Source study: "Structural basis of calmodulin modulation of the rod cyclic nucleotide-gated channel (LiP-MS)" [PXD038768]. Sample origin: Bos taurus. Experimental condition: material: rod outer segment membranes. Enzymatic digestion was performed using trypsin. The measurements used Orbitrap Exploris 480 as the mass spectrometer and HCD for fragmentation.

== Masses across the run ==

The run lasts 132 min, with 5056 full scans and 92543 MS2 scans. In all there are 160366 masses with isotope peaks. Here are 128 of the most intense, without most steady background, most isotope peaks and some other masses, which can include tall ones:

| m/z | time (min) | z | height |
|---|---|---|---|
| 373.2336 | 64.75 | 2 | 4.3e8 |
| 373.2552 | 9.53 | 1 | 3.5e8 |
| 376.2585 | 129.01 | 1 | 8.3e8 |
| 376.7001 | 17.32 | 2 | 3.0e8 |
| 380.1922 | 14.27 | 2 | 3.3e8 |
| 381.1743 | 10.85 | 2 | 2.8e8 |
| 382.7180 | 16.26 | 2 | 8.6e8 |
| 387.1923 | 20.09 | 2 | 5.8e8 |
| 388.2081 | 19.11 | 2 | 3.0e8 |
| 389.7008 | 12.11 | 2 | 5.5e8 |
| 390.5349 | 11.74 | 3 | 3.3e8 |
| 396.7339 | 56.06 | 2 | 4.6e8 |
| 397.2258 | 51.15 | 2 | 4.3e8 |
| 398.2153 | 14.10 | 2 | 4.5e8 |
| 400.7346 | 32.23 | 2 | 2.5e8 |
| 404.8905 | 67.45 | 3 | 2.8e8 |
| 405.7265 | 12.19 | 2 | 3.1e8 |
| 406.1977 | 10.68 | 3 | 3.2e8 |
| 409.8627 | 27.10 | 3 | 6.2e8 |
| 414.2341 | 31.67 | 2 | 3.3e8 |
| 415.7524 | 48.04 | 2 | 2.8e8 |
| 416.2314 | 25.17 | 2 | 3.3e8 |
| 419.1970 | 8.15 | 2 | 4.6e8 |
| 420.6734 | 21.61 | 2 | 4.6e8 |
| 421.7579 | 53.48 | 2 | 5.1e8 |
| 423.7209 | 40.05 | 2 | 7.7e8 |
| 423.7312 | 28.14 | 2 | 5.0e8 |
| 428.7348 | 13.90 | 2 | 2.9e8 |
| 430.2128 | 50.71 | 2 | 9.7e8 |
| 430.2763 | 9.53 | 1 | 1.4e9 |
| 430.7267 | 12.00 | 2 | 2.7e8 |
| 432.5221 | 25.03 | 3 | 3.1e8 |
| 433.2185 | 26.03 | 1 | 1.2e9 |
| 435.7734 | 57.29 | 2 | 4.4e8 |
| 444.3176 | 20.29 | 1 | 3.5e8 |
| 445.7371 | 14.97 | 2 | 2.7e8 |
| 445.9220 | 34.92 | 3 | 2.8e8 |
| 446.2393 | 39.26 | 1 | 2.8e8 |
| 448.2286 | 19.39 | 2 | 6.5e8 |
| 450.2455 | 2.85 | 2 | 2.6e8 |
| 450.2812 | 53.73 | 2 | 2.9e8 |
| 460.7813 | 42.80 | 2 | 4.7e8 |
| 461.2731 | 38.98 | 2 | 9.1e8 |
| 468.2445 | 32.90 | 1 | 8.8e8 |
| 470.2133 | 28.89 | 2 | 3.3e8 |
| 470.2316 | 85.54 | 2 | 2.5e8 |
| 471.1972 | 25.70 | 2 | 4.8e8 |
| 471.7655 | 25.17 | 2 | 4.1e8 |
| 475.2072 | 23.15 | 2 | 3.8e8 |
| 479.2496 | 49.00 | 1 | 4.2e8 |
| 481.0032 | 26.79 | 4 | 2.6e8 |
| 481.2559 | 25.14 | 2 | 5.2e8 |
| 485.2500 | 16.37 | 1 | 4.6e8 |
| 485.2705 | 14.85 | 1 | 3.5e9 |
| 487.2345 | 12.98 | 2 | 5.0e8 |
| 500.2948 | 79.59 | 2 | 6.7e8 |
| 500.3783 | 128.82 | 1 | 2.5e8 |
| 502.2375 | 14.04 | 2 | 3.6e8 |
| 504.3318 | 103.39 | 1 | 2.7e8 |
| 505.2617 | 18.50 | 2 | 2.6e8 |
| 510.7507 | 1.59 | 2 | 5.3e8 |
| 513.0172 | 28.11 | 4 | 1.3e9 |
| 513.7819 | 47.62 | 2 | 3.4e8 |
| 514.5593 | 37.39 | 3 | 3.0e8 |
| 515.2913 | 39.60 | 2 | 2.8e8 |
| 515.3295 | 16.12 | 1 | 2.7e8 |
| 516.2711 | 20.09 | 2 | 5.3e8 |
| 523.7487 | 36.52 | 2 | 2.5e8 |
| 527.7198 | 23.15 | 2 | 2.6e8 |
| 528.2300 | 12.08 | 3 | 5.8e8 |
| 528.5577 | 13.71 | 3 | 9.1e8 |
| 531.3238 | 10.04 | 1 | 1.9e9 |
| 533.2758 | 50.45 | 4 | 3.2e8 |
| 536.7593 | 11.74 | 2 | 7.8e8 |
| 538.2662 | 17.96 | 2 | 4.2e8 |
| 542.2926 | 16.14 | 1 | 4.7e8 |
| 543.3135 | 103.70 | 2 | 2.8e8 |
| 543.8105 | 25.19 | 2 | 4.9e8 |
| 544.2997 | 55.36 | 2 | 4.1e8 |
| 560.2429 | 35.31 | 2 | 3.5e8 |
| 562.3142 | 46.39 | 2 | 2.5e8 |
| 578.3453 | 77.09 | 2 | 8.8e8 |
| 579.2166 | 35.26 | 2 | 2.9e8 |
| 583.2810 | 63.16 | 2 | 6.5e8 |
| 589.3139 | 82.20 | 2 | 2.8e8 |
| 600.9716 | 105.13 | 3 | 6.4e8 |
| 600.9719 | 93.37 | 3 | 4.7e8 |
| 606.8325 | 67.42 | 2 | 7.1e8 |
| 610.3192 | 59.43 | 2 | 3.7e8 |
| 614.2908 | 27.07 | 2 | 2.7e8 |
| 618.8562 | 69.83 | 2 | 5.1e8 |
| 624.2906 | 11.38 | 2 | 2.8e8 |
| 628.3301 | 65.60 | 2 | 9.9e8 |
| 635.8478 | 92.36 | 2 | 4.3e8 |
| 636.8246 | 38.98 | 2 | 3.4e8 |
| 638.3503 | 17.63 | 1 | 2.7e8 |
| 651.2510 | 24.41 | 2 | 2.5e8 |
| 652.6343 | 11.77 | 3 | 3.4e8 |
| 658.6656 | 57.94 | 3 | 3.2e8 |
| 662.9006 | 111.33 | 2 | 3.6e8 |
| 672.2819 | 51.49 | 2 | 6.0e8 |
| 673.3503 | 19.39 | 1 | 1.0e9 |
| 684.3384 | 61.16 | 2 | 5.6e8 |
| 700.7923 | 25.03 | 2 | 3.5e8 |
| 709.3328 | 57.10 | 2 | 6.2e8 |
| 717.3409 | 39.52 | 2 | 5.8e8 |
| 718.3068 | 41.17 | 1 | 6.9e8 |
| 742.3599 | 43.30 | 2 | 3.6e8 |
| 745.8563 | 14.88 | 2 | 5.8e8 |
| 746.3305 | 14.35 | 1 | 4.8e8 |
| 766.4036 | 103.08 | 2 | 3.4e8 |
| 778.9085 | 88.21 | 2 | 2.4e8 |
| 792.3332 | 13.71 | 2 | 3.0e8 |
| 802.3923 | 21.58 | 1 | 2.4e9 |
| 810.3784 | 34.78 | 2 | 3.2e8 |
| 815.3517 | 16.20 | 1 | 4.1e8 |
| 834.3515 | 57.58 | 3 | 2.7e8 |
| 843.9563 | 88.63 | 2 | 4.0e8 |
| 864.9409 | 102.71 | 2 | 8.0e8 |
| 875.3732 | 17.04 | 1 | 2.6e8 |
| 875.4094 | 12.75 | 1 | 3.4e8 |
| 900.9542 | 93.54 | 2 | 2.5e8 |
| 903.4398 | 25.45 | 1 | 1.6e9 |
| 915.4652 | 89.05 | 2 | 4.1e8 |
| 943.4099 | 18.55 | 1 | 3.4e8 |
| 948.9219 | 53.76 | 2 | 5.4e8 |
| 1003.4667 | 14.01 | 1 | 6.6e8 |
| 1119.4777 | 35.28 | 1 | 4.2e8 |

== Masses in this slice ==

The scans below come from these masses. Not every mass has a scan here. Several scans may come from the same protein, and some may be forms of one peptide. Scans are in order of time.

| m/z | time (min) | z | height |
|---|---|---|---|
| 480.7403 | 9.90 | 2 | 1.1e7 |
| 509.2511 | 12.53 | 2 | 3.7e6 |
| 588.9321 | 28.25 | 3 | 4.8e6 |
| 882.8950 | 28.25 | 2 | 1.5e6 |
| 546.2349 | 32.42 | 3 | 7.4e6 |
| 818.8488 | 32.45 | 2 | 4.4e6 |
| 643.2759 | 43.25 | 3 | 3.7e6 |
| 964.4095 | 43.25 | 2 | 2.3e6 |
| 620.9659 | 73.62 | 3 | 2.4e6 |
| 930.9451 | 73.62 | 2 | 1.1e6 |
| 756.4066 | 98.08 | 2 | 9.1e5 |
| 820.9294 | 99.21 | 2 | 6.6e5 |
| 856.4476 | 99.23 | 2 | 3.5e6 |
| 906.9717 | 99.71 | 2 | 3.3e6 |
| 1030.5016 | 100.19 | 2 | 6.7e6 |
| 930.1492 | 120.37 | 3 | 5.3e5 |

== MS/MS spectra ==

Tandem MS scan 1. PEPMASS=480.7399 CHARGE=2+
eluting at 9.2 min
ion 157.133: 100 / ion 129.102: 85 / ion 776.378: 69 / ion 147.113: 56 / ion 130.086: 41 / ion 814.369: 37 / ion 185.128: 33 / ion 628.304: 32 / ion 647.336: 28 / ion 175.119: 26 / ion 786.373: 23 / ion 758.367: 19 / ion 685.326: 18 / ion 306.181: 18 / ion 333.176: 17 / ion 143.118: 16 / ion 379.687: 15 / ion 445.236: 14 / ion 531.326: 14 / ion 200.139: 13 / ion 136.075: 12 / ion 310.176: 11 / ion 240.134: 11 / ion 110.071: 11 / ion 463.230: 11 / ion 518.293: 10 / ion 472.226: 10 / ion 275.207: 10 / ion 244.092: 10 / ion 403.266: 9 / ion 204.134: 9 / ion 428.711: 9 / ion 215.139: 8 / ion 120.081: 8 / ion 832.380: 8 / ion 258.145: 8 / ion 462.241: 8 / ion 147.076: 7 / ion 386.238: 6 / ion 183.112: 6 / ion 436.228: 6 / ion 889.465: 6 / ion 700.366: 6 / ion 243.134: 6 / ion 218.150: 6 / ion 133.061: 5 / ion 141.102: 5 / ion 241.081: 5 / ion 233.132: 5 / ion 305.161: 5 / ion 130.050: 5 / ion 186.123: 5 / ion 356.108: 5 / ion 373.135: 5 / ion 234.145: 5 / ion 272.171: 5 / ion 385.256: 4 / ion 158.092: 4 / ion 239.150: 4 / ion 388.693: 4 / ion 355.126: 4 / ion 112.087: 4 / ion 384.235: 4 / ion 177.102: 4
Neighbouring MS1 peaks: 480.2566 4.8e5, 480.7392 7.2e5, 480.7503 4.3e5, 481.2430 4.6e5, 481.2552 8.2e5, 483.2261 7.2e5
Interpretation: NLREDGEK
Est. probability: 0.99
Protein: Guanine nucleotide-binding protein G(i) subunit alpha-2 (GNAI2, F6RQC9)
Peak labels:
- 147.113: y1
- 333.176: y3
- 384.235: b3
- 628.304: b5
- 685.326: b6
- 814.369: b7
- 129.102: y1-H2O
- 130.086: y1-NH3
- 258.145: y2-H2O
- 200.139: a2
- 786.373: a7
- 472.226: prec-NH3^2+
- 112.087: immonium R-NH3

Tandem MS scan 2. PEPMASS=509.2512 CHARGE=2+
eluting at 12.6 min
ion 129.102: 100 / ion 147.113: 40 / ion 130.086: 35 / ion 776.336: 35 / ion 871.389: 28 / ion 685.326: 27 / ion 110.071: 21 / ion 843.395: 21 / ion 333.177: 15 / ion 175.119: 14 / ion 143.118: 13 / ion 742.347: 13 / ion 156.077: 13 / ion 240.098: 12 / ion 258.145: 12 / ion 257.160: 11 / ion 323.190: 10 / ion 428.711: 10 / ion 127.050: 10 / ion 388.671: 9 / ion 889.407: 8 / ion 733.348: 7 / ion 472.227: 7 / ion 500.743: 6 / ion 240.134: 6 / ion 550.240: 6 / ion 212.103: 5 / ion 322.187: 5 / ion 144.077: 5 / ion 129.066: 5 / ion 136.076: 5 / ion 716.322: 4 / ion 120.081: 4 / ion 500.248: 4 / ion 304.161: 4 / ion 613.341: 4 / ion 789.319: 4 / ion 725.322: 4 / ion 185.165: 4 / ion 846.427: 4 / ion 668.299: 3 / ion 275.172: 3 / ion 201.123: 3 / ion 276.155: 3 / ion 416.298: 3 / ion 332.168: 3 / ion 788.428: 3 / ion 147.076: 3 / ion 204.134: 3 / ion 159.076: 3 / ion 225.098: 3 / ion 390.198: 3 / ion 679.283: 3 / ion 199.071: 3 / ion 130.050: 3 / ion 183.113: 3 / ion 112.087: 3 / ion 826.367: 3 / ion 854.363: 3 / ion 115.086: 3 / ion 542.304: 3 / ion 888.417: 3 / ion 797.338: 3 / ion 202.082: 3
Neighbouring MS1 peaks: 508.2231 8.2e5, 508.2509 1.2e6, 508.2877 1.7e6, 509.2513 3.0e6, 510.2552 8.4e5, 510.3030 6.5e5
Relative to scan 1, the neutral mass is about 57.02 Da heavier. The peaks in common include scan 1's y1 and y3. Shifted by that mass: that scan's b5 to 685.326, b6 to 742.347, b7 to 871.389.
Interpretation: [Carbamidomethyl]-NLREDGEK
Est. probability: 0.85
Protein: Guanine nucleotide-binding protein G(i) subunit alpha-2 (GNAI2, F6RQC9)
Peak labels:
- 147.113: y1
- 276.155: y2
- 333.177: y3
- 733.348: y6
- 846.427: y7
- 685.326: b5
- 742.347: b6
- 871.389: b7
- 129.102: y1-H2O
- 130.086: y1-NH3
- 258.145: y2-H2O
- 716.322: y6-NH3
- 668.299: b5-NH3
- 725.322: b6-NH3
- 854.363: b7-NH3
- 144.077: a1
- 257.160: a2
- 843.395: a7
- 500.248: prec-H2O^2+
- 112.087: immonium R-NH3

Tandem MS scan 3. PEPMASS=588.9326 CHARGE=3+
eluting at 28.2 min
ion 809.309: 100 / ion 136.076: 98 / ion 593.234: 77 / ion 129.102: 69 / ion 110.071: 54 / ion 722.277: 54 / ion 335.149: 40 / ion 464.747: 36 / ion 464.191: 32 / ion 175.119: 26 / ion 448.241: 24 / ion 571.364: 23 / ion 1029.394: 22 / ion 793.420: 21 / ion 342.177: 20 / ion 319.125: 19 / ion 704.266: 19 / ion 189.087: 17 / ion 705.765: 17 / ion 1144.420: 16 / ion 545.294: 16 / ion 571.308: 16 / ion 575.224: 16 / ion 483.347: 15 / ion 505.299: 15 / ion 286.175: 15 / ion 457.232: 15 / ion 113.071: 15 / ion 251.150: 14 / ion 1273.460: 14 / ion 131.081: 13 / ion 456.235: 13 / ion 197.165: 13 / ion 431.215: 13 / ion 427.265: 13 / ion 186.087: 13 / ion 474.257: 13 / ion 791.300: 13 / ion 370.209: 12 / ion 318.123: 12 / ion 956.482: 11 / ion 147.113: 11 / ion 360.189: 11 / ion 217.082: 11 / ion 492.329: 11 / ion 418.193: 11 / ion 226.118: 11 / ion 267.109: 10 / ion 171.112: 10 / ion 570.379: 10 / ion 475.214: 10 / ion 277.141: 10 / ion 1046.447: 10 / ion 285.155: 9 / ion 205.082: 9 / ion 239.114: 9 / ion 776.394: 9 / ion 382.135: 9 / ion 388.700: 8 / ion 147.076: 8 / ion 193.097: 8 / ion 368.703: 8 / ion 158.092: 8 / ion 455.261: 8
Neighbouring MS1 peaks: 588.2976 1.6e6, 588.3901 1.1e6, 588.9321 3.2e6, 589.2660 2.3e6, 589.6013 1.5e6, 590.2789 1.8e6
Interpretation: KIIHEDGYSEEEC[Carbamidomethyl]R
Est. probability: 0.99
Protein: Guanine nucleotide-binding protein G(i) subunit alpha-2 (GNAI2, F6RQC9)
Peak labels:
- 175.119: y1
- 335.149: y2
- 464.191: y3
- 593.234: y4
- 722.277: y5
- 809.309: y6
- 1029.394: y8
- 1144.420: y9
- 1273.460: y10
- 705.765: y11^2+
- 492.329: b4
- 368.703: b6^2+
- 793.420: b7
- 956.482: b8
- 158.092: y1-NH3
- 318.123: y2-NH3
- 575.224: y4-H2O
- 704.266: y5-H2O
- 791.300: y6-H2O
- 360.189: b6-NH3^2+
- 776.394: b7-NH3
- 388.700: b7-NH3^2+
- 189.087: internal-SE-CO
- 217.082: internal-SE
- 239.114: internal-HE-CO
- 251.150: internal-IH
- 267.109: internal-HE
- 382.135: internal-HED
- 110.071: immonium H
- 136.076: immonium Y

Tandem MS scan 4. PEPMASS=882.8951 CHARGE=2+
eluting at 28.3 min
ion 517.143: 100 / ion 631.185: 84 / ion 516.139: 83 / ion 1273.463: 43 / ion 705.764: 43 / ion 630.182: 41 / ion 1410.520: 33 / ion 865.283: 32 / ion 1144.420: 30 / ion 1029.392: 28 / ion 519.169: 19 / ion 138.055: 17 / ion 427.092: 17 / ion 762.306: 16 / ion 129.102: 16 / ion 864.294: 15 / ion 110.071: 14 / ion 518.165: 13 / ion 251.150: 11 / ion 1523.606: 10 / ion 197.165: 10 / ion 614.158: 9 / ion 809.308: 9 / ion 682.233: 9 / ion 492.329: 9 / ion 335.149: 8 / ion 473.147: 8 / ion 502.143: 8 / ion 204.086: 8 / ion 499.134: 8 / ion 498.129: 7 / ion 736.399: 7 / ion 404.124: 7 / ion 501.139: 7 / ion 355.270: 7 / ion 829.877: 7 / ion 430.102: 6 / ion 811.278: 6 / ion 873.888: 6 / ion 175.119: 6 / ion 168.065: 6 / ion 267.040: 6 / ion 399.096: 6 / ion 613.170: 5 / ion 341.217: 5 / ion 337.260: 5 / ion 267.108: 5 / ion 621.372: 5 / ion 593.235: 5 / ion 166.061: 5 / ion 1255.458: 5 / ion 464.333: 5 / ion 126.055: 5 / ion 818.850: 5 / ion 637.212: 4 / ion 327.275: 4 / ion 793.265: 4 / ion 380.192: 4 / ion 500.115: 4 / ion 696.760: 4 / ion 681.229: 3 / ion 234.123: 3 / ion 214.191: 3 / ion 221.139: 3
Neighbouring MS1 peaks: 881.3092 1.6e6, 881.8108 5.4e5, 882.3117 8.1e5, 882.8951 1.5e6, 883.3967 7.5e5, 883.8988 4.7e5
Same neutral mass as scan 3, at another charge and at about the same time. Recurring here: scan 3's y1, y2, y4, y6, y8, y9, y10 and y11^2+.
Interpretation: KIIHEDGYSEEEC[Carbamidomethyl]R
Est. probability: 0.99
Protein: Guanine nucleotide-binding protein G(i) subunit alpha-2 (GNAI2, F6RQC9)
Peak labels:
- 175.119: y1
- 335.149: y2
- 593.235: y4
- 809.308: y6
- 1029.392: y8
- 1144.420: y9
- 1273.463: y10
- 1410.520: y11
- 705.764: y11^2+
- 1523.606: y12
- 762.306: y12^2+
- 818.850: y13^2+
- 355.270: b3
- 492.329: b4
- 621.372: b5
- 736.399: b6
- 1255.458: y10-H2O
- 696.760: y11-H2O^2+
- 337.260: b3-H2O
- 214.191: a2
- 327.275: a3
- 464.333: a4
- 873.888: prec-H2O^2+
- 380.192: internal-IHE
- 110.071: immonium H

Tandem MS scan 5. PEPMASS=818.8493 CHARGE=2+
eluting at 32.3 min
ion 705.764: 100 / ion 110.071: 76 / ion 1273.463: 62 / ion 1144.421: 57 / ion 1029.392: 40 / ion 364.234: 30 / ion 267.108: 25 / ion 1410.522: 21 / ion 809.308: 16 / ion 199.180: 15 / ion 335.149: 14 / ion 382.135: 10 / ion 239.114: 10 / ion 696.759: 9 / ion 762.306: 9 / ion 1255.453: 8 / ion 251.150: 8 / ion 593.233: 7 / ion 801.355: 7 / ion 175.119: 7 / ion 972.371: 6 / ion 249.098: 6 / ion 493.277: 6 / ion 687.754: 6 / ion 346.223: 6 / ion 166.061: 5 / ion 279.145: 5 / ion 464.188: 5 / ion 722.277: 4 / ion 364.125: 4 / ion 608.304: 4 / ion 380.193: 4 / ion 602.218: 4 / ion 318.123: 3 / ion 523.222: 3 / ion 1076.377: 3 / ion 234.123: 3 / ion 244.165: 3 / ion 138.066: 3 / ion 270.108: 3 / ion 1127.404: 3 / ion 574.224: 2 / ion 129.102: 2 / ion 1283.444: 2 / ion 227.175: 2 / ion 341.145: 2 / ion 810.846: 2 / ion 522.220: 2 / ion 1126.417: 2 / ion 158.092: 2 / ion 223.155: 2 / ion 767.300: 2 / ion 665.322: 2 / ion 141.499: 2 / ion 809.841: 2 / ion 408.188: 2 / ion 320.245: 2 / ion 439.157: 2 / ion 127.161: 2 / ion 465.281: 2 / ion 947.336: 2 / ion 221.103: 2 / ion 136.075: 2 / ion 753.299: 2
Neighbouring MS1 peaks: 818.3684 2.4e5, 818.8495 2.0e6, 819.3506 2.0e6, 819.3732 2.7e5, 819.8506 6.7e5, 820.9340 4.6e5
Relative to scan 4, this peptide measures about 128.09 Da lighter. Shared peaks include scan 4's y4, y6, y8, y9, y10, y11, y11^2+ and y12^2+. Shifted by that mass: scan 4's b3 to 227.175 (b2 here), b4 to 364.234 (b3 here), b5 to 493.277 (b4 here), b6 to 608.304 (b5 here).
Interpretation: IIHEDGYSEEEC[Carbamidomethyl]R
Est. probability: 0.99
Protein: Guanine nucleotide-binding protein G(i) subunit alpha-2 (GNAI2, F6RQC9)
Peak labels:
- 175.119: y1
- 335.149: y2
- 464.188: y3
- 593.233: y4
- 722.277: y5
- 809.308: y6
- 972.371: y7
- 1029.392: y8
- 1144.421: y9
- 1273.463: y10
- 1410.522: y11
- 705.764: y11^2+
- 762.306: y12^2+
- 227.175: b2
- 364.234: b3
- 493.277: b4
- 608.304: b5
- 665.322: b6
- 158.092: y1-NH3
- 318.123: y2-NH3
- 1126.417: y9-H2O
- 1127.404: y9-NH3
- 1255.453: y10-H2O
- 696.759: y11-H2O^2+
- 753.299: y12-H2O^2+
- 346.223: b3-H2O
- 199.180: a2
- 465.281: a4
- 809.841: prec-H2O^2+
- 223.155: internal-IH-CO
- 239.114: internal-HE-CO
- 249.098: internal-HE-H2O
- 251.150: internal-IH
- 267.108: internal-HE
- 364.125: internal-HED-H2O
- 380.193: internal-IHE
- 382.135: internal-HED
- 439.157: internal-HEDG
- 110.071: immonium H
- 136.075: immonium Y

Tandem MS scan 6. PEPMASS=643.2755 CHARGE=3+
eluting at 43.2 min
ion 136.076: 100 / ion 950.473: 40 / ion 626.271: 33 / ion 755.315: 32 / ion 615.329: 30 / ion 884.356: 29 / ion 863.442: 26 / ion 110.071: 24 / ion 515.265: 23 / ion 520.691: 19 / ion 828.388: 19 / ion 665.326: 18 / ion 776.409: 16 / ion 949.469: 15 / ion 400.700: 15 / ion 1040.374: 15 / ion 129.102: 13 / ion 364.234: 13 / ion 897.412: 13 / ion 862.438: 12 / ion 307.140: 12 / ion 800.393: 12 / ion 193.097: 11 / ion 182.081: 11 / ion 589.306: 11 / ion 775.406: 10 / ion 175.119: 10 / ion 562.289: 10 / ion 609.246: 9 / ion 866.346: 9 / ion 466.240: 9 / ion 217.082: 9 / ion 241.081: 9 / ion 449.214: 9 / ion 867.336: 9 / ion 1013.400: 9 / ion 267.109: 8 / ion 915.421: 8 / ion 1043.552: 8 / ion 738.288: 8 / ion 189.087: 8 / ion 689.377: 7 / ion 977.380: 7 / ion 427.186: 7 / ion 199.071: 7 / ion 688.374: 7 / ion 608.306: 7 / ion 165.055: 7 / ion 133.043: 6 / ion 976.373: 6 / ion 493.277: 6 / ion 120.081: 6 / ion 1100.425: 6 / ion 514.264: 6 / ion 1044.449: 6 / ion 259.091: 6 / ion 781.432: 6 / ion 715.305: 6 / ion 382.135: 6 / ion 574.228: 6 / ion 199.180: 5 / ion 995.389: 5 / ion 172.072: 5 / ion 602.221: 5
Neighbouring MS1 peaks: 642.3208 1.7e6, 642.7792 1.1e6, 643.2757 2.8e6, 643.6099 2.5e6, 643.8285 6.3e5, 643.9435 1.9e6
Relative to scan 5, this peptide measures about 291.12 Da heavier. The peaks in common include that scan's b3, b4, b5 and b6. Shifted by that mass: that scan's y1 to 466.240 (y3 here), y2 to 626.271 (y4 here), y3 to 755.315 (y5 here), y4 to 884.356 (y6 here), y5 to 1013.400 (y7 here).
Interpretation: IIHEDGYSEEEC[Carbamidomethyl]RQY
Est. probability: 0.99
Protein: Guanine nucleotide-binding protein G(i) subunit alpha-2 (GNAI2, F6RQC9)
Peak labels:
- 182.081: y1
- 466.240: y3
- 626.271: y4
- 755.315: y5
- 884.356: y6
- 1013.400: y7
- 1100.425: y8
- 364.234: b3
- 493.277: b4
- 608.306: b5
- 665.326: b6
- 828.388: b7
- 915.421: b8
- 449.214: y3-NH3
- 609.246: y4-NH3
- 738.288: y5-NH3
- 866.346: y6-H2O
- 867.336: y6-NH3
- 995.389: y7-H2O
- 897.412: b8-H2O
- 199.180: a2
- 800.393: a7
- 189.087: internal-SE-CO
- 199.071: internal-SE-H2O
- 217.082: internal-SE
- 241.081: internal-EE-H2O
- 259.091: internal-EE
- 267.109: internal-HE
- 382.135: internal-HED
- 110.071: immonium H
- 133.043: immonium C(cam)
- 136.076: immonium Y

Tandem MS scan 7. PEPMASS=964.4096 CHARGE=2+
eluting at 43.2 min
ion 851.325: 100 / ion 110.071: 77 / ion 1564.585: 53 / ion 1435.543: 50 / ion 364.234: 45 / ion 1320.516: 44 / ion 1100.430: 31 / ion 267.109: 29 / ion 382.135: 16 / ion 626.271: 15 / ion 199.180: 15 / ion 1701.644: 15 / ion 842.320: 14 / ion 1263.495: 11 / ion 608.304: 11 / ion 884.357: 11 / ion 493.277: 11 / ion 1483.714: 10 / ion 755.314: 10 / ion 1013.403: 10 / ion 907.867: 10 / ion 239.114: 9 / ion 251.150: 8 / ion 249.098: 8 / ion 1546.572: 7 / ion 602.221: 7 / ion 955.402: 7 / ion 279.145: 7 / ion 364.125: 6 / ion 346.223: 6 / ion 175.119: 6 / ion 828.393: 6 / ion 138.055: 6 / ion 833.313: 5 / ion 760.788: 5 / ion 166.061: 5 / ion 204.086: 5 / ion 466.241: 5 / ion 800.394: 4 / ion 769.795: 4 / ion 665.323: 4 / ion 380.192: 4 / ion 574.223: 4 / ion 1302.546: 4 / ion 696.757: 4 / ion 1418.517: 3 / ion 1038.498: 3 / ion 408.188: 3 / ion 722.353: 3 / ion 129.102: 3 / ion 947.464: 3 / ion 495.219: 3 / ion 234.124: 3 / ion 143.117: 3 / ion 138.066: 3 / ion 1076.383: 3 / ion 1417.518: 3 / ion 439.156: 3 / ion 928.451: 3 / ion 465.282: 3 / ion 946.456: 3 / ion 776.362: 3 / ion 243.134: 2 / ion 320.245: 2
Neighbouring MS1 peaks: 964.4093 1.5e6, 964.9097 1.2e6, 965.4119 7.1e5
Same neutral mass as scan 6, in a different charge state and at about the same time. Recurring here: scan 6's b6, b7, y3, y4, y5, y6, y7 and y8.
Interpretation: IIHEDGYSEEEC[Carbamidomethyl]RQY
Est. probability: 0.99
Protein: Guanine nucleotide-binding protein G(i) subunit alpha-2 (GNAI2, F6RQC9)
Peak labels:
- 466.241: y3
- 626.271: y4
- 755.314: y5
- 884.357: y6
- 1013.403: y7
- 1100.430: y8
- 1263.495: y9
- 1320.516: y10
- 1435.543: y11
- 1564.585: y12
- 1701.644: y13
- 851.325: y13^2+
- 907.867: y14^2+
- 364.234: b3
- 493.277: b4
- 608.304: b5
- 665.323: b6
- 828.393: b7
- 1302.546: b11
- 1418.517: y11-NH3
- 1546.572: y12-H2O
- 842.320: y13-H2O^2+
- 346.223: b3-H2O
- 199.180: a2
- 465.282: a4
- 800.394: a7
- 955.402: prec-H2O^2+
- 239.114: internal-HE-CO
- 249.098: internal-HE-H2O
- 251.150: internal-IH
- 267.109: internal-HE
- 364.125: internal-HED-H2O
- 380.192: internal-IHE
- 382.135: internal-HED
- 439.156: internal-HEDG
- 495.219: internal-IHED
- 110.071: immonium H

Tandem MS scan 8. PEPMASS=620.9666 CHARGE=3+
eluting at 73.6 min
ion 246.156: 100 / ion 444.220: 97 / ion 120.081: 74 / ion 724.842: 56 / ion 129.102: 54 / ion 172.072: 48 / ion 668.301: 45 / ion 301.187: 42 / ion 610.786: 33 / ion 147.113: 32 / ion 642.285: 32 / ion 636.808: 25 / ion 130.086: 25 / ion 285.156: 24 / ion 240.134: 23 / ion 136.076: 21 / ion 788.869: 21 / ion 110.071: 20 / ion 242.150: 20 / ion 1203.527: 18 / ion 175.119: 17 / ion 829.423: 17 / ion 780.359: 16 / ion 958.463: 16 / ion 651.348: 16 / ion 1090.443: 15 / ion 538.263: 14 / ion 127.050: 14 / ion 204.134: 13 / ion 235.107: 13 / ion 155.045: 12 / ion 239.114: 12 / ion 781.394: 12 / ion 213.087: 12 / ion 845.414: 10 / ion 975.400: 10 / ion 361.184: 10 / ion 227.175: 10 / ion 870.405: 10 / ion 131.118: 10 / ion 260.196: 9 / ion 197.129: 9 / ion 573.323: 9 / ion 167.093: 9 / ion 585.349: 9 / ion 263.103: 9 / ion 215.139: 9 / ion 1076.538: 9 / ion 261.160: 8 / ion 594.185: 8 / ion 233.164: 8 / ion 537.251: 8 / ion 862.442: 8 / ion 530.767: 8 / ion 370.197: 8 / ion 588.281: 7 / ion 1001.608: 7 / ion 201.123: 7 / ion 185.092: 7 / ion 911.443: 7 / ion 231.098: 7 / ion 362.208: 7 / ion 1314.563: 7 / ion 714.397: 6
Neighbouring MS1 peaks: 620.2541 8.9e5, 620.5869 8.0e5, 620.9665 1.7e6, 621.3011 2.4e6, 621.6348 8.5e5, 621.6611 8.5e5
Interpretation: GNLQIDFADPSRADDAR
Est. probability: 0.99
Protein: Guanine nucleotide-binding protein G(i) subunit alpha-2 (GNAI2, F6RQC9)
Peak labels:
- 175.119: y1
- 246.156: y2
- 361.184: y3
- 444.220: y8^2+
- 537.251: y10^2+
- 610.786: y11^2+
- 668.301: y12^2+
- 724.842: y13^2+
- 788.869: y14^2+
- 845.414: y15^2+
- 172.072: b2
- 285.156: b3
- 870.405: y8-NH3
- 780.359: y14-NH3^2+
- 155.045: b2-NH3
- 185.092: internal-PS
- 213.087: internal-DP
- 235.107: internal-DF-CO
- 242.150: internal-LQ
- 263.103: internal-DF
- 642.285: internal-PSRADD
- 120.081: immonium F

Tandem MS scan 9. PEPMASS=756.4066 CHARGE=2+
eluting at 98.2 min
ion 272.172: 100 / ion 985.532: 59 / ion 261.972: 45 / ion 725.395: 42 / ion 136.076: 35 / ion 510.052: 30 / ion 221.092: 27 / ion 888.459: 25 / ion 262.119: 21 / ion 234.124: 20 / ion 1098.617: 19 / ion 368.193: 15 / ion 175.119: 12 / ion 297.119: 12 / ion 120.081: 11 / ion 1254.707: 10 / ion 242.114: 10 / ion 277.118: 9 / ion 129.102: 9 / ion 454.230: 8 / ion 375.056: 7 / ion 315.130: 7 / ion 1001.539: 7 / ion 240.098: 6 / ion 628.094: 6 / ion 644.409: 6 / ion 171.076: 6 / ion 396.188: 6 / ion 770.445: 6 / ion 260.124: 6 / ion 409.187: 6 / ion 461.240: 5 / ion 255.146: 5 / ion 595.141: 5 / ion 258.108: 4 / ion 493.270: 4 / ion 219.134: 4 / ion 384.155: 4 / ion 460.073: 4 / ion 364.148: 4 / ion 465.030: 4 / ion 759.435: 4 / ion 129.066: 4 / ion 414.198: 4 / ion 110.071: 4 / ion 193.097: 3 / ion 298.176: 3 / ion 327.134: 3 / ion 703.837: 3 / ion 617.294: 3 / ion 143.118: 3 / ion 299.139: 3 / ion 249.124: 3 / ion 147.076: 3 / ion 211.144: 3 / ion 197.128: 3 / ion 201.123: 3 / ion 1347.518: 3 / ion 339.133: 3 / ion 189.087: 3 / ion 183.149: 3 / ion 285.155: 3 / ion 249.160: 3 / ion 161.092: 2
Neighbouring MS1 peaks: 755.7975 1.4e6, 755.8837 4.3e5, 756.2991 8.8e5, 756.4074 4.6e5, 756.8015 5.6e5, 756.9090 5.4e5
Interpretation: EQGVLPEDLSGVIR
Est. probability: 0.99
Protein: Guanine nucleotide-binding protein G(i) subunit alpha-2 (GNAI2, F6RQC9)
Peak labels:
- 175.119: y1
- 644.409: y6
- 759.435: y7
- 985.532: y9
- 493.270: y9^2+
- 1098.617: y10
- 1254.707: y12
- 258.108: b2
- 315.130: b3
- 414.198: b4
- 240.098: b2-H2O
- 297.119: b3-H2O
- 396.188: b4-H2O
- 285.155: internal-QGV

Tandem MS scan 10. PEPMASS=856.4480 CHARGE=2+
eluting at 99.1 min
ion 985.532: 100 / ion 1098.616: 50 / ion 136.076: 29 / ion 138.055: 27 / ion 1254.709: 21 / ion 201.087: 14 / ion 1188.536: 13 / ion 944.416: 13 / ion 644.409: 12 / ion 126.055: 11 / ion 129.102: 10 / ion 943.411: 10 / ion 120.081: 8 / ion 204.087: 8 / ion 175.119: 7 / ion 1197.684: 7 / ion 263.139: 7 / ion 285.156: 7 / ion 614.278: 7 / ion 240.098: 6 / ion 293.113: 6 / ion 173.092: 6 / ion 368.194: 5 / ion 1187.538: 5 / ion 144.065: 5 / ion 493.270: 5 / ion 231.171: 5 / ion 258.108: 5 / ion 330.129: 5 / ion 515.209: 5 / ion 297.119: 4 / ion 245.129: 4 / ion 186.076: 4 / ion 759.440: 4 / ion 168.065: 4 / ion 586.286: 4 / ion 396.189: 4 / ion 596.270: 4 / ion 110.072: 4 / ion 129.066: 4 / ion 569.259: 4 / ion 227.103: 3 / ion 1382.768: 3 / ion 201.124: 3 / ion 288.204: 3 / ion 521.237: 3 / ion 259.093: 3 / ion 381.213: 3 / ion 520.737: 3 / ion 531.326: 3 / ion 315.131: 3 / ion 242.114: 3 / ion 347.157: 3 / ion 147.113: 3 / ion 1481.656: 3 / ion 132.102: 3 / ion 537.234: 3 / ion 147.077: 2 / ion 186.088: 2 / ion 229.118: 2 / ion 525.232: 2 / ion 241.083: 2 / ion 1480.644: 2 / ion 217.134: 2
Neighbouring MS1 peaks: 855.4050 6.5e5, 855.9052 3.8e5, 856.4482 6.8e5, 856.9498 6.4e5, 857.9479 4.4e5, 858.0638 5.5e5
Against scan 9, the neutral mass is about 200.08 Da heavier. The peaks in common include that scan's y1, y6, y7, y9, y9^2+, y10 and y12. Shifted by that mass: scan 9's b3 to 515.209 (b5 here), b4 to 614.278 (b6 here).
Interpretation: AEEQGVLPEDLSGVIR
Est. probability: 0.99
Protein: Guanine nucleotide-binding protein G(i) subunit alpha-2 (GNAI2, F6RQC9)
Peak labels:
- 175.119: y1
- 288.204: y2
- 531.326: y5
- 644.409: y6
- 759.440: y7
- 985.532: y9
- 493.270: y9^2+
- 1098.616: y10
- 1197.684: y11
- 1254.709: y12
- 1382.768: y13
- 201.087: b2
- 330.129: b3
- 515.209: b5
- 614.278: b6
- 596.270: b6-H2O
- 173.092: a2
- 586.286: a6
- 186.088: internal-QG
- 201.124: internal-LS
- 227.103: internal-PE
- 229.118: internal-DL
- 240.098: internal-EQ-H2O
- 241.083: internal-EE-H2O
- 258.108: internal-EQ
- 259.093: internal-EE
- 285.156: internal-QGV
- 297.119: internal-EQG-H2O
- 315.131: internal-EQG

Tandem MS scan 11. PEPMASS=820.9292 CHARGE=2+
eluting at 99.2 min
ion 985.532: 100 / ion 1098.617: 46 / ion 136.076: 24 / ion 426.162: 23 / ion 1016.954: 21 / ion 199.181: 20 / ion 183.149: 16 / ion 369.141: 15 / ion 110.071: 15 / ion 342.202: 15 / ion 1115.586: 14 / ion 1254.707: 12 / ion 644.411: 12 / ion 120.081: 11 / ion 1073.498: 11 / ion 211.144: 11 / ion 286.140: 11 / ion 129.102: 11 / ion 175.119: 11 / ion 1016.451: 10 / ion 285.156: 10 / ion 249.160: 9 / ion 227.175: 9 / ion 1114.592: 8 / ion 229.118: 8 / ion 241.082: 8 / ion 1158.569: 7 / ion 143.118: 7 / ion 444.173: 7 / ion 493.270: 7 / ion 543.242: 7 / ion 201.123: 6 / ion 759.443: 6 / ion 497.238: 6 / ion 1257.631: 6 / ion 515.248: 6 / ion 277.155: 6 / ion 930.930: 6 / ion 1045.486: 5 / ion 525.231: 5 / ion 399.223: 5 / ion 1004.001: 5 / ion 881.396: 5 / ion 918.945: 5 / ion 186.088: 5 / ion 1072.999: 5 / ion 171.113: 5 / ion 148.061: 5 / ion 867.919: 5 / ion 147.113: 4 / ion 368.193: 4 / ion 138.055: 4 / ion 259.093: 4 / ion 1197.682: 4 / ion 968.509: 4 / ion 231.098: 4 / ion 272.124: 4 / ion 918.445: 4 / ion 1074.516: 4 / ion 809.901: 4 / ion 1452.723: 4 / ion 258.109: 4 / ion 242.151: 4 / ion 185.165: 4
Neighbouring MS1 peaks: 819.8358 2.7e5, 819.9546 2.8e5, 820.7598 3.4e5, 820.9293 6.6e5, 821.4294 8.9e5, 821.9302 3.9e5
Against scan 10, the neutral mass is about 71.04 Da lighter. The peaks in common include that scan's y1, y6, y7, y9, y9^2+, y10, y11 and y12. Moved by the same mass: that scan's b3 to 259.093 (b2 here), b5 to 444.173 (b4 here), b6 to 543.242 (b5 here).
Interpretation: EEQGVLPEDLSGVIR
Est. probability: 0.99
Protein: Guanine nucleotide-binding protein G(i) subunit alpha-2 (GNAI2, F6RQC9)
Peak labels:
- 175.119: y1
- 644.411: y6
- 759.443: y7
- 985.532: y9
- 493.270: y9^2+
- 1098.617: y10
- 1197.682: y11
- 1254.707: y12
- 259.093: b2
- 444.173: b4
- 543.242: b5
- 968.509: y9-NH3
- 241.082: b2-H2O
- 369.141: b3-H2O
- 426.162: b4-H2O
- 525.231: b5-H2O
- 231.098: a2
- 515.248: a5
- 183.149: internal-LP-CO
- 186.088: internal-QG
- 201.123: internal-LS
- 211.144: internal-LP
- 229.118: internal-DL
- 258.109: internal-EQ
- 285.156: internal-QGV

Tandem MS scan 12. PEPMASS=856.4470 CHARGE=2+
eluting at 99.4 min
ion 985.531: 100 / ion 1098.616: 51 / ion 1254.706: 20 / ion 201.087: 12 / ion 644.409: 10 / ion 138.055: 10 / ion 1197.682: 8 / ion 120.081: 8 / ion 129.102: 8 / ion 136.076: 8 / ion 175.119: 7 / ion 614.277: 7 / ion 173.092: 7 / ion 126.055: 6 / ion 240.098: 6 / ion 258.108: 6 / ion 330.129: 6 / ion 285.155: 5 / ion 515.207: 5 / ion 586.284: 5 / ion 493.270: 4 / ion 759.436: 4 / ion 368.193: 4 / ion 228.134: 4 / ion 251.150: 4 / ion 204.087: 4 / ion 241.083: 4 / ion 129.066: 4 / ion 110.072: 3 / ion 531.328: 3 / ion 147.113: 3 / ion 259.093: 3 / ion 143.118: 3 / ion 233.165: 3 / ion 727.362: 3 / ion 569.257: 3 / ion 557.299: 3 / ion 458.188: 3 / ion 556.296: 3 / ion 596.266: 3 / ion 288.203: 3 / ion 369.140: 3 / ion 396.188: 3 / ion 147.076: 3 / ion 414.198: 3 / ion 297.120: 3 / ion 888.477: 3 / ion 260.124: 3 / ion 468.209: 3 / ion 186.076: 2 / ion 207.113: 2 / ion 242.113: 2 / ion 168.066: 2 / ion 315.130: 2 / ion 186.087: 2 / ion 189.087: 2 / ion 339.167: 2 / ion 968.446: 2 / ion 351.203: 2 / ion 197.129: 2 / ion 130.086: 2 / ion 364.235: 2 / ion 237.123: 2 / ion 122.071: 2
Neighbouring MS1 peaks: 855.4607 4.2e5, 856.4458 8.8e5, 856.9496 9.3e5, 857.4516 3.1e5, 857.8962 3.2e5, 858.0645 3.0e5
Same precursor as scan 10 and at about the same time. The peaks in common include that scan's y5, y6, y7, y9, y9^2+, y10, y11 and y12.
Interpretation: AEEQGVLPEDLSGVIR
Est. probability: 0.99
Protein: Guanine nucleotide-binding protein G(i) subunit alpha-2 (GNAI2, F6RQC9)
Peak labels:
- 175.119: y1
- 288.203: y2
- 531.328: y5
- 644.409: y6
- 759.436: y7
- 888.477: y8
- 985.531: y9
- 493.270: y9^2+
- 1098.616: y10
- 1197.682: y11
- 1254.706: y12
- 201.087: b2
- 330.129: b3
- 458.188: b4
- 515.207: b5
- 614.277: b6
- 727.362: b7
- 596.266: b6-H2O
- 173.092: a2
- 586.284: a6
- 186.087: internal-QG
- 240.098: internal-EQ-H2O
- 241.083: internal-EE-H2O
- 258.108: internal-EQ
- 259.093: internal-EE
- 285.155: internal-QGV
- 297.120: internal-EQG-H2O
- 315.130: internal-EQG
- 414.198: internal-EQGV

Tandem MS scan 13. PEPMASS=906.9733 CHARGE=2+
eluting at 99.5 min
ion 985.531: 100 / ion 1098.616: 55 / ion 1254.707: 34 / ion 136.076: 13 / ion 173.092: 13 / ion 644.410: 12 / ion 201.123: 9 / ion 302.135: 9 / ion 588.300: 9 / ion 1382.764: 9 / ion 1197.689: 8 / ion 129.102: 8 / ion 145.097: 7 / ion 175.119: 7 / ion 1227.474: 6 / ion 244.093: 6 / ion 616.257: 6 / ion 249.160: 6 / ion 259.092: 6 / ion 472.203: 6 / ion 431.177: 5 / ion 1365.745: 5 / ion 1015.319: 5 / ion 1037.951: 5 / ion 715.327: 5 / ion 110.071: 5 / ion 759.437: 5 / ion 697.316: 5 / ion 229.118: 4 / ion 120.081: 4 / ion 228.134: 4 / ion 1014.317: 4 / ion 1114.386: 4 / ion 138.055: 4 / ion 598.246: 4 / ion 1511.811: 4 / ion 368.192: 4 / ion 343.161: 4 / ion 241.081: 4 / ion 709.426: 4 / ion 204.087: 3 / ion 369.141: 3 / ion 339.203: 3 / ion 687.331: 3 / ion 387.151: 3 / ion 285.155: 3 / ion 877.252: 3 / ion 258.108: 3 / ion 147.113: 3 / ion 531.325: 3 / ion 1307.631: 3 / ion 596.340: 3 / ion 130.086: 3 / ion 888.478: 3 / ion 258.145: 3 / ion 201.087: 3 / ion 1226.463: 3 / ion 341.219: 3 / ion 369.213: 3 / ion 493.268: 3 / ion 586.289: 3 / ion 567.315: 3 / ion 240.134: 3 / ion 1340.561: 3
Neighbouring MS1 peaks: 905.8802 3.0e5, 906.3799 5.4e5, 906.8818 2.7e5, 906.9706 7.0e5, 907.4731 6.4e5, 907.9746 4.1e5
Against scan 10, the neutral mass is about 101.05 Da heavier. Shared peaks include that scan's y6, y7, y9, y9^2+, y10, y11, y12 and y13. Shifted by that mass: that scan's b2 to 302.135 (b3 here), b3 to 431.177 (b4 here), b5 to 616.257 (b6 here), b6 to 715.327 (b7 here).
Interpretation: TAEEQGVLPEDLSGVIR
Est. probability: 0.99
Protein: Guanine nucleotide-binding protein G(i) subunit alpha-2 (GNAI2, F6RQC9)
Peak labels:
- 175.119: y1
- 531.325: y5
- 644.410: y6
- 759.437: y7
- 888.478: y8
- 985.531: y9
- 493.268: y9^2+
- 1098.616: y10
- 1197.689: y11
- 1254.707: y12
- 1382.764: y13
- 1511.811: y14
- 173.092: b2
- 302.135: b3
- 431.177: b4
- 616.257: b6
- 715.327: b7
- 1365.745: y13-NH3
- 598.246: b6-H2O
- 697.316: b7-H2O
- 145.097: a2
- 687.331: a7
- 201.087: internal-AE
- 201.123: internal-LS
- 229.118: internal-DL
- 240.134: internal-LSG-H2O
- 241.081: internal-EE-H2O
- 258.108: internal-EQ
- 258.145: internal-LSG
- 259.092: internal-EE
- 285.155: internal-QGV
- 369.141: internal-EEQ-H2O
- 387.151: internal-EEQ

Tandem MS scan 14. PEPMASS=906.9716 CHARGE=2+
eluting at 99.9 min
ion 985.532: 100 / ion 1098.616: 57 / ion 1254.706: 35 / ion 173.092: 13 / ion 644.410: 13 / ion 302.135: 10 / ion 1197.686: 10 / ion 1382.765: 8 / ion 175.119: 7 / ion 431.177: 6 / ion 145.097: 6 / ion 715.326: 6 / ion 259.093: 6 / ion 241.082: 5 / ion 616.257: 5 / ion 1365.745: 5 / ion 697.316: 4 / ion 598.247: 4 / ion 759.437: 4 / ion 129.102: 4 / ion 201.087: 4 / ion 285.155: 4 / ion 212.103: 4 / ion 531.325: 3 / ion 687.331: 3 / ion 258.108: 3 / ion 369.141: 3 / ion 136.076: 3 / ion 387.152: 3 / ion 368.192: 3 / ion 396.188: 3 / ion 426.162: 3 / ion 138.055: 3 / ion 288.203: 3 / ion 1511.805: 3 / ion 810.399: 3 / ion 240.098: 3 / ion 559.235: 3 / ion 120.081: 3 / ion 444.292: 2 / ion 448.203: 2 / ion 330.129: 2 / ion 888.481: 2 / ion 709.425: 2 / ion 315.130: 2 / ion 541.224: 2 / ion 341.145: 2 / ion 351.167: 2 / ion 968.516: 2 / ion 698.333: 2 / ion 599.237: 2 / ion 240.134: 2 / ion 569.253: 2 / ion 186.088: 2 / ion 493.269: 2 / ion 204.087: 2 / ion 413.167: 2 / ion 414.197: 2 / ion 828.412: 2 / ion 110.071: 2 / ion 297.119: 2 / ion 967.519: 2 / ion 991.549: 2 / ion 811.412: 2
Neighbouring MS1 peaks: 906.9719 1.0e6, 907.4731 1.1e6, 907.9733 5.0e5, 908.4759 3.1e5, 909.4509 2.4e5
Same precursor as scan 13 and at about the same time. The peaks in common include scan 13's y8, y9, y9^2+, y10, y11, y12, y13 and y14.
Interpretation: TAEEQGVLPEDLSGVIR
Est. probability: 0.99
Protein: Guanine nucleotide-binding protein G(i) subunit alpha-2 (GNAI2, F6RQC9)
Peak labels:
- 175.119: y1
- 288.203: y2
- 444.292: y4
- 531.325: y5
- 644.410: y6
- 759.437: y7
- 888.481: y8
- 985.532: y9
- 493.269: y9^2+
- 1098.616: y10
- 1197.686: y11
- 1254.706: y12
- 1382.765: y13
- 1511.805: y14
- 173.092: b2
- 302.135: b3
- 431.177: b4
- 559.235: b5
- 616.257: b6
- 715.326: b7
- 828.412: b8
- 967.519: y9-H2O
- 1365.745: y13-NH3
- 413.167: b4-H2O
- 541.224: b5-H2O
- 598.247: b6-H2O
- 697.316: b7-H2O
- 810.399: b8-H2O
- 145.097: a2
- 687.331: a7
- 186.088: internal-QG
- 201.087: internal-AE
- 240.098: internal-EQ-H2O
- 241.082: internal-EE-H2O
- 258.108: internal-EQ
- 259.093: internal-EE
- 285.155: internal-QGV
- 297.119: internal-EQG-H2O
- 315.130: internal-EQG
- 330.129: internal-AEE
- 369.141: internal-EEQ-H2O
- 387.152: internal-EEQ
- 414.197: internal-EQGV
- 968.516: y9-H2O isotope

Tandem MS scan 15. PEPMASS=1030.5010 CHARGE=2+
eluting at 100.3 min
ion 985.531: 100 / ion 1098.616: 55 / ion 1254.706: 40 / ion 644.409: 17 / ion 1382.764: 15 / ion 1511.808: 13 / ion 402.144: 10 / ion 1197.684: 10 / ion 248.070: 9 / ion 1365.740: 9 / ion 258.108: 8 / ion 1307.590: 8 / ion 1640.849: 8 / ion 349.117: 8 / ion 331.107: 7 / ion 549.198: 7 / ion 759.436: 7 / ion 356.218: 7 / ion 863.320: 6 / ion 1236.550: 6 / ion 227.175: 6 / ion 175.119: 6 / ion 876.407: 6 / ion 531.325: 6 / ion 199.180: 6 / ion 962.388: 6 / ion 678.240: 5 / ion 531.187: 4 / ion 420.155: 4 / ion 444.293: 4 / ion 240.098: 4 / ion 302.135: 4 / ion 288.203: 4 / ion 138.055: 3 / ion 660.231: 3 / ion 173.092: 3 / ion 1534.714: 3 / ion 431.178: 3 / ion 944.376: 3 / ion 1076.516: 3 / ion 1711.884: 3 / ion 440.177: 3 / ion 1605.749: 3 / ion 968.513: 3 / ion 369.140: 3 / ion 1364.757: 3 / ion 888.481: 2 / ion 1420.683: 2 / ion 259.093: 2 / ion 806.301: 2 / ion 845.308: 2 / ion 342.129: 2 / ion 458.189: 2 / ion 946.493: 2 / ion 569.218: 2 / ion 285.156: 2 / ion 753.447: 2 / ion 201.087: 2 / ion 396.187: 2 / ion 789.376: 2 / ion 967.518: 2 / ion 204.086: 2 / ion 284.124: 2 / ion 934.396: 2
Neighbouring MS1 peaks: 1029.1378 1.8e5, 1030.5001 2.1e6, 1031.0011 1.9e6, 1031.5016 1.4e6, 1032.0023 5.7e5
Relative to scan 13, this peptide measures about 247.06 Da heavier. The peaks in common include scan 13's y7, y8, y9, y10, y11, y12, y13 and y14. Shifted by that mass: that scan's b2 to 420.155 (b4 here), b3 to 549.198 (b5 here), b4 to 678.240 (b6 here), b6 to 863.320 (b8 here), b7 to 962.388 (b9 here).
Interpretation: SC[Carbamidomethyl]TAEEQGVLPEDLSGVIR
Est. probability: 0.99
Protein: Guanine nucleotide-binding protein G(i) subunit alpha-2 (GNAI2, F6RQC9)
Peak labels:
- 175.119: y1
- 288.203: y2
- 444.293: y4
- 531.325: y5
- 644.409: y6
- 759.436: y7
- 888.481: y8
- 985.531: y9
- 1098.616: y10
- 1197.684: y11
- 1254.706: y12
- 1382.764: y13
- 1511.808: y14
- 1640.849: y15
- 1711.884: y16
- 248.070: b2
- 349.117: b3
- 420.155: b4
- 549.198: b5
- 678.240: b6
- 806.301: b7
- 863.320: b8
- 962.388: b9
- 967.518: y9-H2O
- 968.513: y9-NH3
- 1364.757: y13-H2O
- 1365.740: y13-NH3
- 331.107: b3-H2O
- 402.144: b4-H2O
- 531.187: b5-H2O
- 660.231: b6-H2O
- 845.308: b8-H2O
- 944.376: b9-H2O
- 934.396: a9
- 173.092: internal-TA
- 201.087: internal-AE
- 240.098: internal-EQ-H2O
- 258.108: internal-EQ
- 259.093: internal-EE
- 284.124: internal-TAE-H2O
- 285.156: internal-QGV
- 302.135: internal-TAE
- 342.129: internal-PED
- 431.178: internal-TAEE
- 458.189: internal-AEEQ

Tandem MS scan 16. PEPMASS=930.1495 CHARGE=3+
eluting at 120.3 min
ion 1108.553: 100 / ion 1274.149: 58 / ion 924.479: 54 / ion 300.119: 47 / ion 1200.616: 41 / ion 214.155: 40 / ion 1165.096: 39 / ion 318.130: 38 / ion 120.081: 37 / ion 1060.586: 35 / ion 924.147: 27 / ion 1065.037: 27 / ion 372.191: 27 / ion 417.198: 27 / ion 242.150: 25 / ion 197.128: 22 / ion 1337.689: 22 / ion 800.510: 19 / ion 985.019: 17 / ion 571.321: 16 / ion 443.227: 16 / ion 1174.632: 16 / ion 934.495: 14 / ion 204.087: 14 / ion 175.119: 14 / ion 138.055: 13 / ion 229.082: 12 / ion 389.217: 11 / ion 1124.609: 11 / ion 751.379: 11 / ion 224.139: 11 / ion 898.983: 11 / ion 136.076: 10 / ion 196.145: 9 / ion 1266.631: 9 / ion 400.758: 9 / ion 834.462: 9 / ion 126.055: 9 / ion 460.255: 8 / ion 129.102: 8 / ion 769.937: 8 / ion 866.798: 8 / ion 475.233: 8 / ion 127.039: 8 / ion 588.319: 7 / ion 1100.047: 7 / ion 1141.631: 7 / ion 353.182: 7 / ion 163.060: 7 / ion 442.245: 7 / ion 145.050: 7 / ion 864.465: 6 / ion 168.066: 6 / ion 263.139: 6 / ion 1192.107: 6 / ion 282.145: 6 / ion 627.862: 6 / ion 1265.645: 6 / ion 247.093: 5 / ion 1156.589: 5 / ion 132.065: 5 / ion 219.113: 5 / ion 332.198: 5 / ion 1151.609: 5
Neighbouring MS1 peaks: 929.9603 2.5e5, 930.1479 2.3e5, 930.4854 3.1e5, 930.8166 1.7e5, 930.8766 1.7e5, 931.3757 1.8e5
Interpretation: QLFALSC[Carbamidomethyl]TAEEQGVLPEDLSGVIRR
Est. probability: 0.99
Protein: Guanine nucleotide-binding protein G(i) subunit alpha-2 (GNAI2, F6RQC9)
Peak labels:
- 175.119: y1
- 800.510: y7
- 400.758: y7^2+
- 1141.631: y10
- 571.321: y10^2+
- 627.862: y11^2+
- 769.937: y14^2+
- 834.462: y15^2+
- 898.983: y16^2+
- 934.495: y17^2+
- 985.019: y18^2+
- 1065.037: y19^2+
- 1108.553: y20^2+
- 1165.096: y21^2+
- 1200.616: y22^2+
- 1274.149: y23^2+
- 242.150: b2
- 389.217: b3
- 460.255: b4
- 1124.609: y10-NH3
- 1100.047: y20-NH3^2+
- 1156.589: y21-NH3^2+
- 1192.107: y22-NH3^2+
- 1265.645: y23-NH3^2+
- 224.139: b2-H2O
- 372.191: b3-NH3
- 442.245: b4-H2O
- 443.227: b4-NH3
- 214.155: a2
- 924.147: prec-H2O^3+
- 924.479: prec-NH3^3+
- 219.113: internal-FA
- 332.198: internal-LFA
- 120.081: immonium F

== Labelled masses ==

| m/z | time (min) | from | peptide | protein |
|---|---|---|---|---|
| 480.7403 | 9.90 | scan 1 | NLREDGEK | GNAI2 |
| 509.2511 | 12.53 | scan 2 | [Carbamidomethyl]-NLREDGEK | GNAI2 |
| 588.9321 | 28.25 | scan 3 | KIIHEDGYSEEEC[Carbamidomethyl]R | GNAI2 |
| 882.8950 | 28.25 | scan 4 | KIIHEDGYSEEEC[Carbamidomethyl]R | GNAI2 |
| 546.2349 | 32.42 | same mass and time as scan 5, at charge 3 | IIHEDGYSEEEC[Carbamidomethyl]R | GNAI2 |
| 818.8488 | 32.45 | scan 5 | IIHEDGYSEEEC[Carbamidomethyl]R | GNAI2 |
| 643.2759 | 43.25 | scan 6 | IIHEDGYSEEEC[Carbamidomethyl]RQY | GNAI2 |
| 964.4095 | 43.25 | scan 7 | IIHEDGYSEEEC[Carbamidomethyl]RQY | GNAI2 |
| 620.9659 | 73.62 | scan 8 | GNLQIDFADPSRADDAR | GNAI2 |
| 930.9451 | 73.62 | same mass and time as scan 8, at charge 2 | GNLQIDFADPSRADDAR | GNAI2 |
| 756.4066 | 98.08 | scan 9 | EQGVLPEDLSGVIR | GNAI2 |
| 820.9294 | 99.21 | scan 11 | EEQGVLPEDLSGVIR | GNAI2 |
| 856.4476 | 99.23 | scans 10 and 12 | AEEQGVLPEDLSGVIR | GNAI2 |
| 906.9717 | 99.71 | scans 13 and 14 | TAEEQGVLPEDLSGVIR | GNAI2 |
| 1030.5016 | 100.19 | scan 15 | SC[Carbamidomethyl]TAEEQGVLPEDLSGVIR | GNAI2 |
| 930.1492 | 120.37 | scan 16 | QLFALSC[Carbamidomethyl]TAEEQGVLPEDLSGVIRR | GNAI2 |

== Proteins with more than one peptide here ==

- Scans 1, 2, 3, 4, 5, 6, 7, 8, 9, 10, 11, 12, 13, 14, 15 and 16: 11 peptides of Guanine nucleotide-binding protein G(i) subunit alpha-2 (GNAI2, F6RQC9). These scans cover residues 103-110, 135-150 and 170-211 of its 436 residues.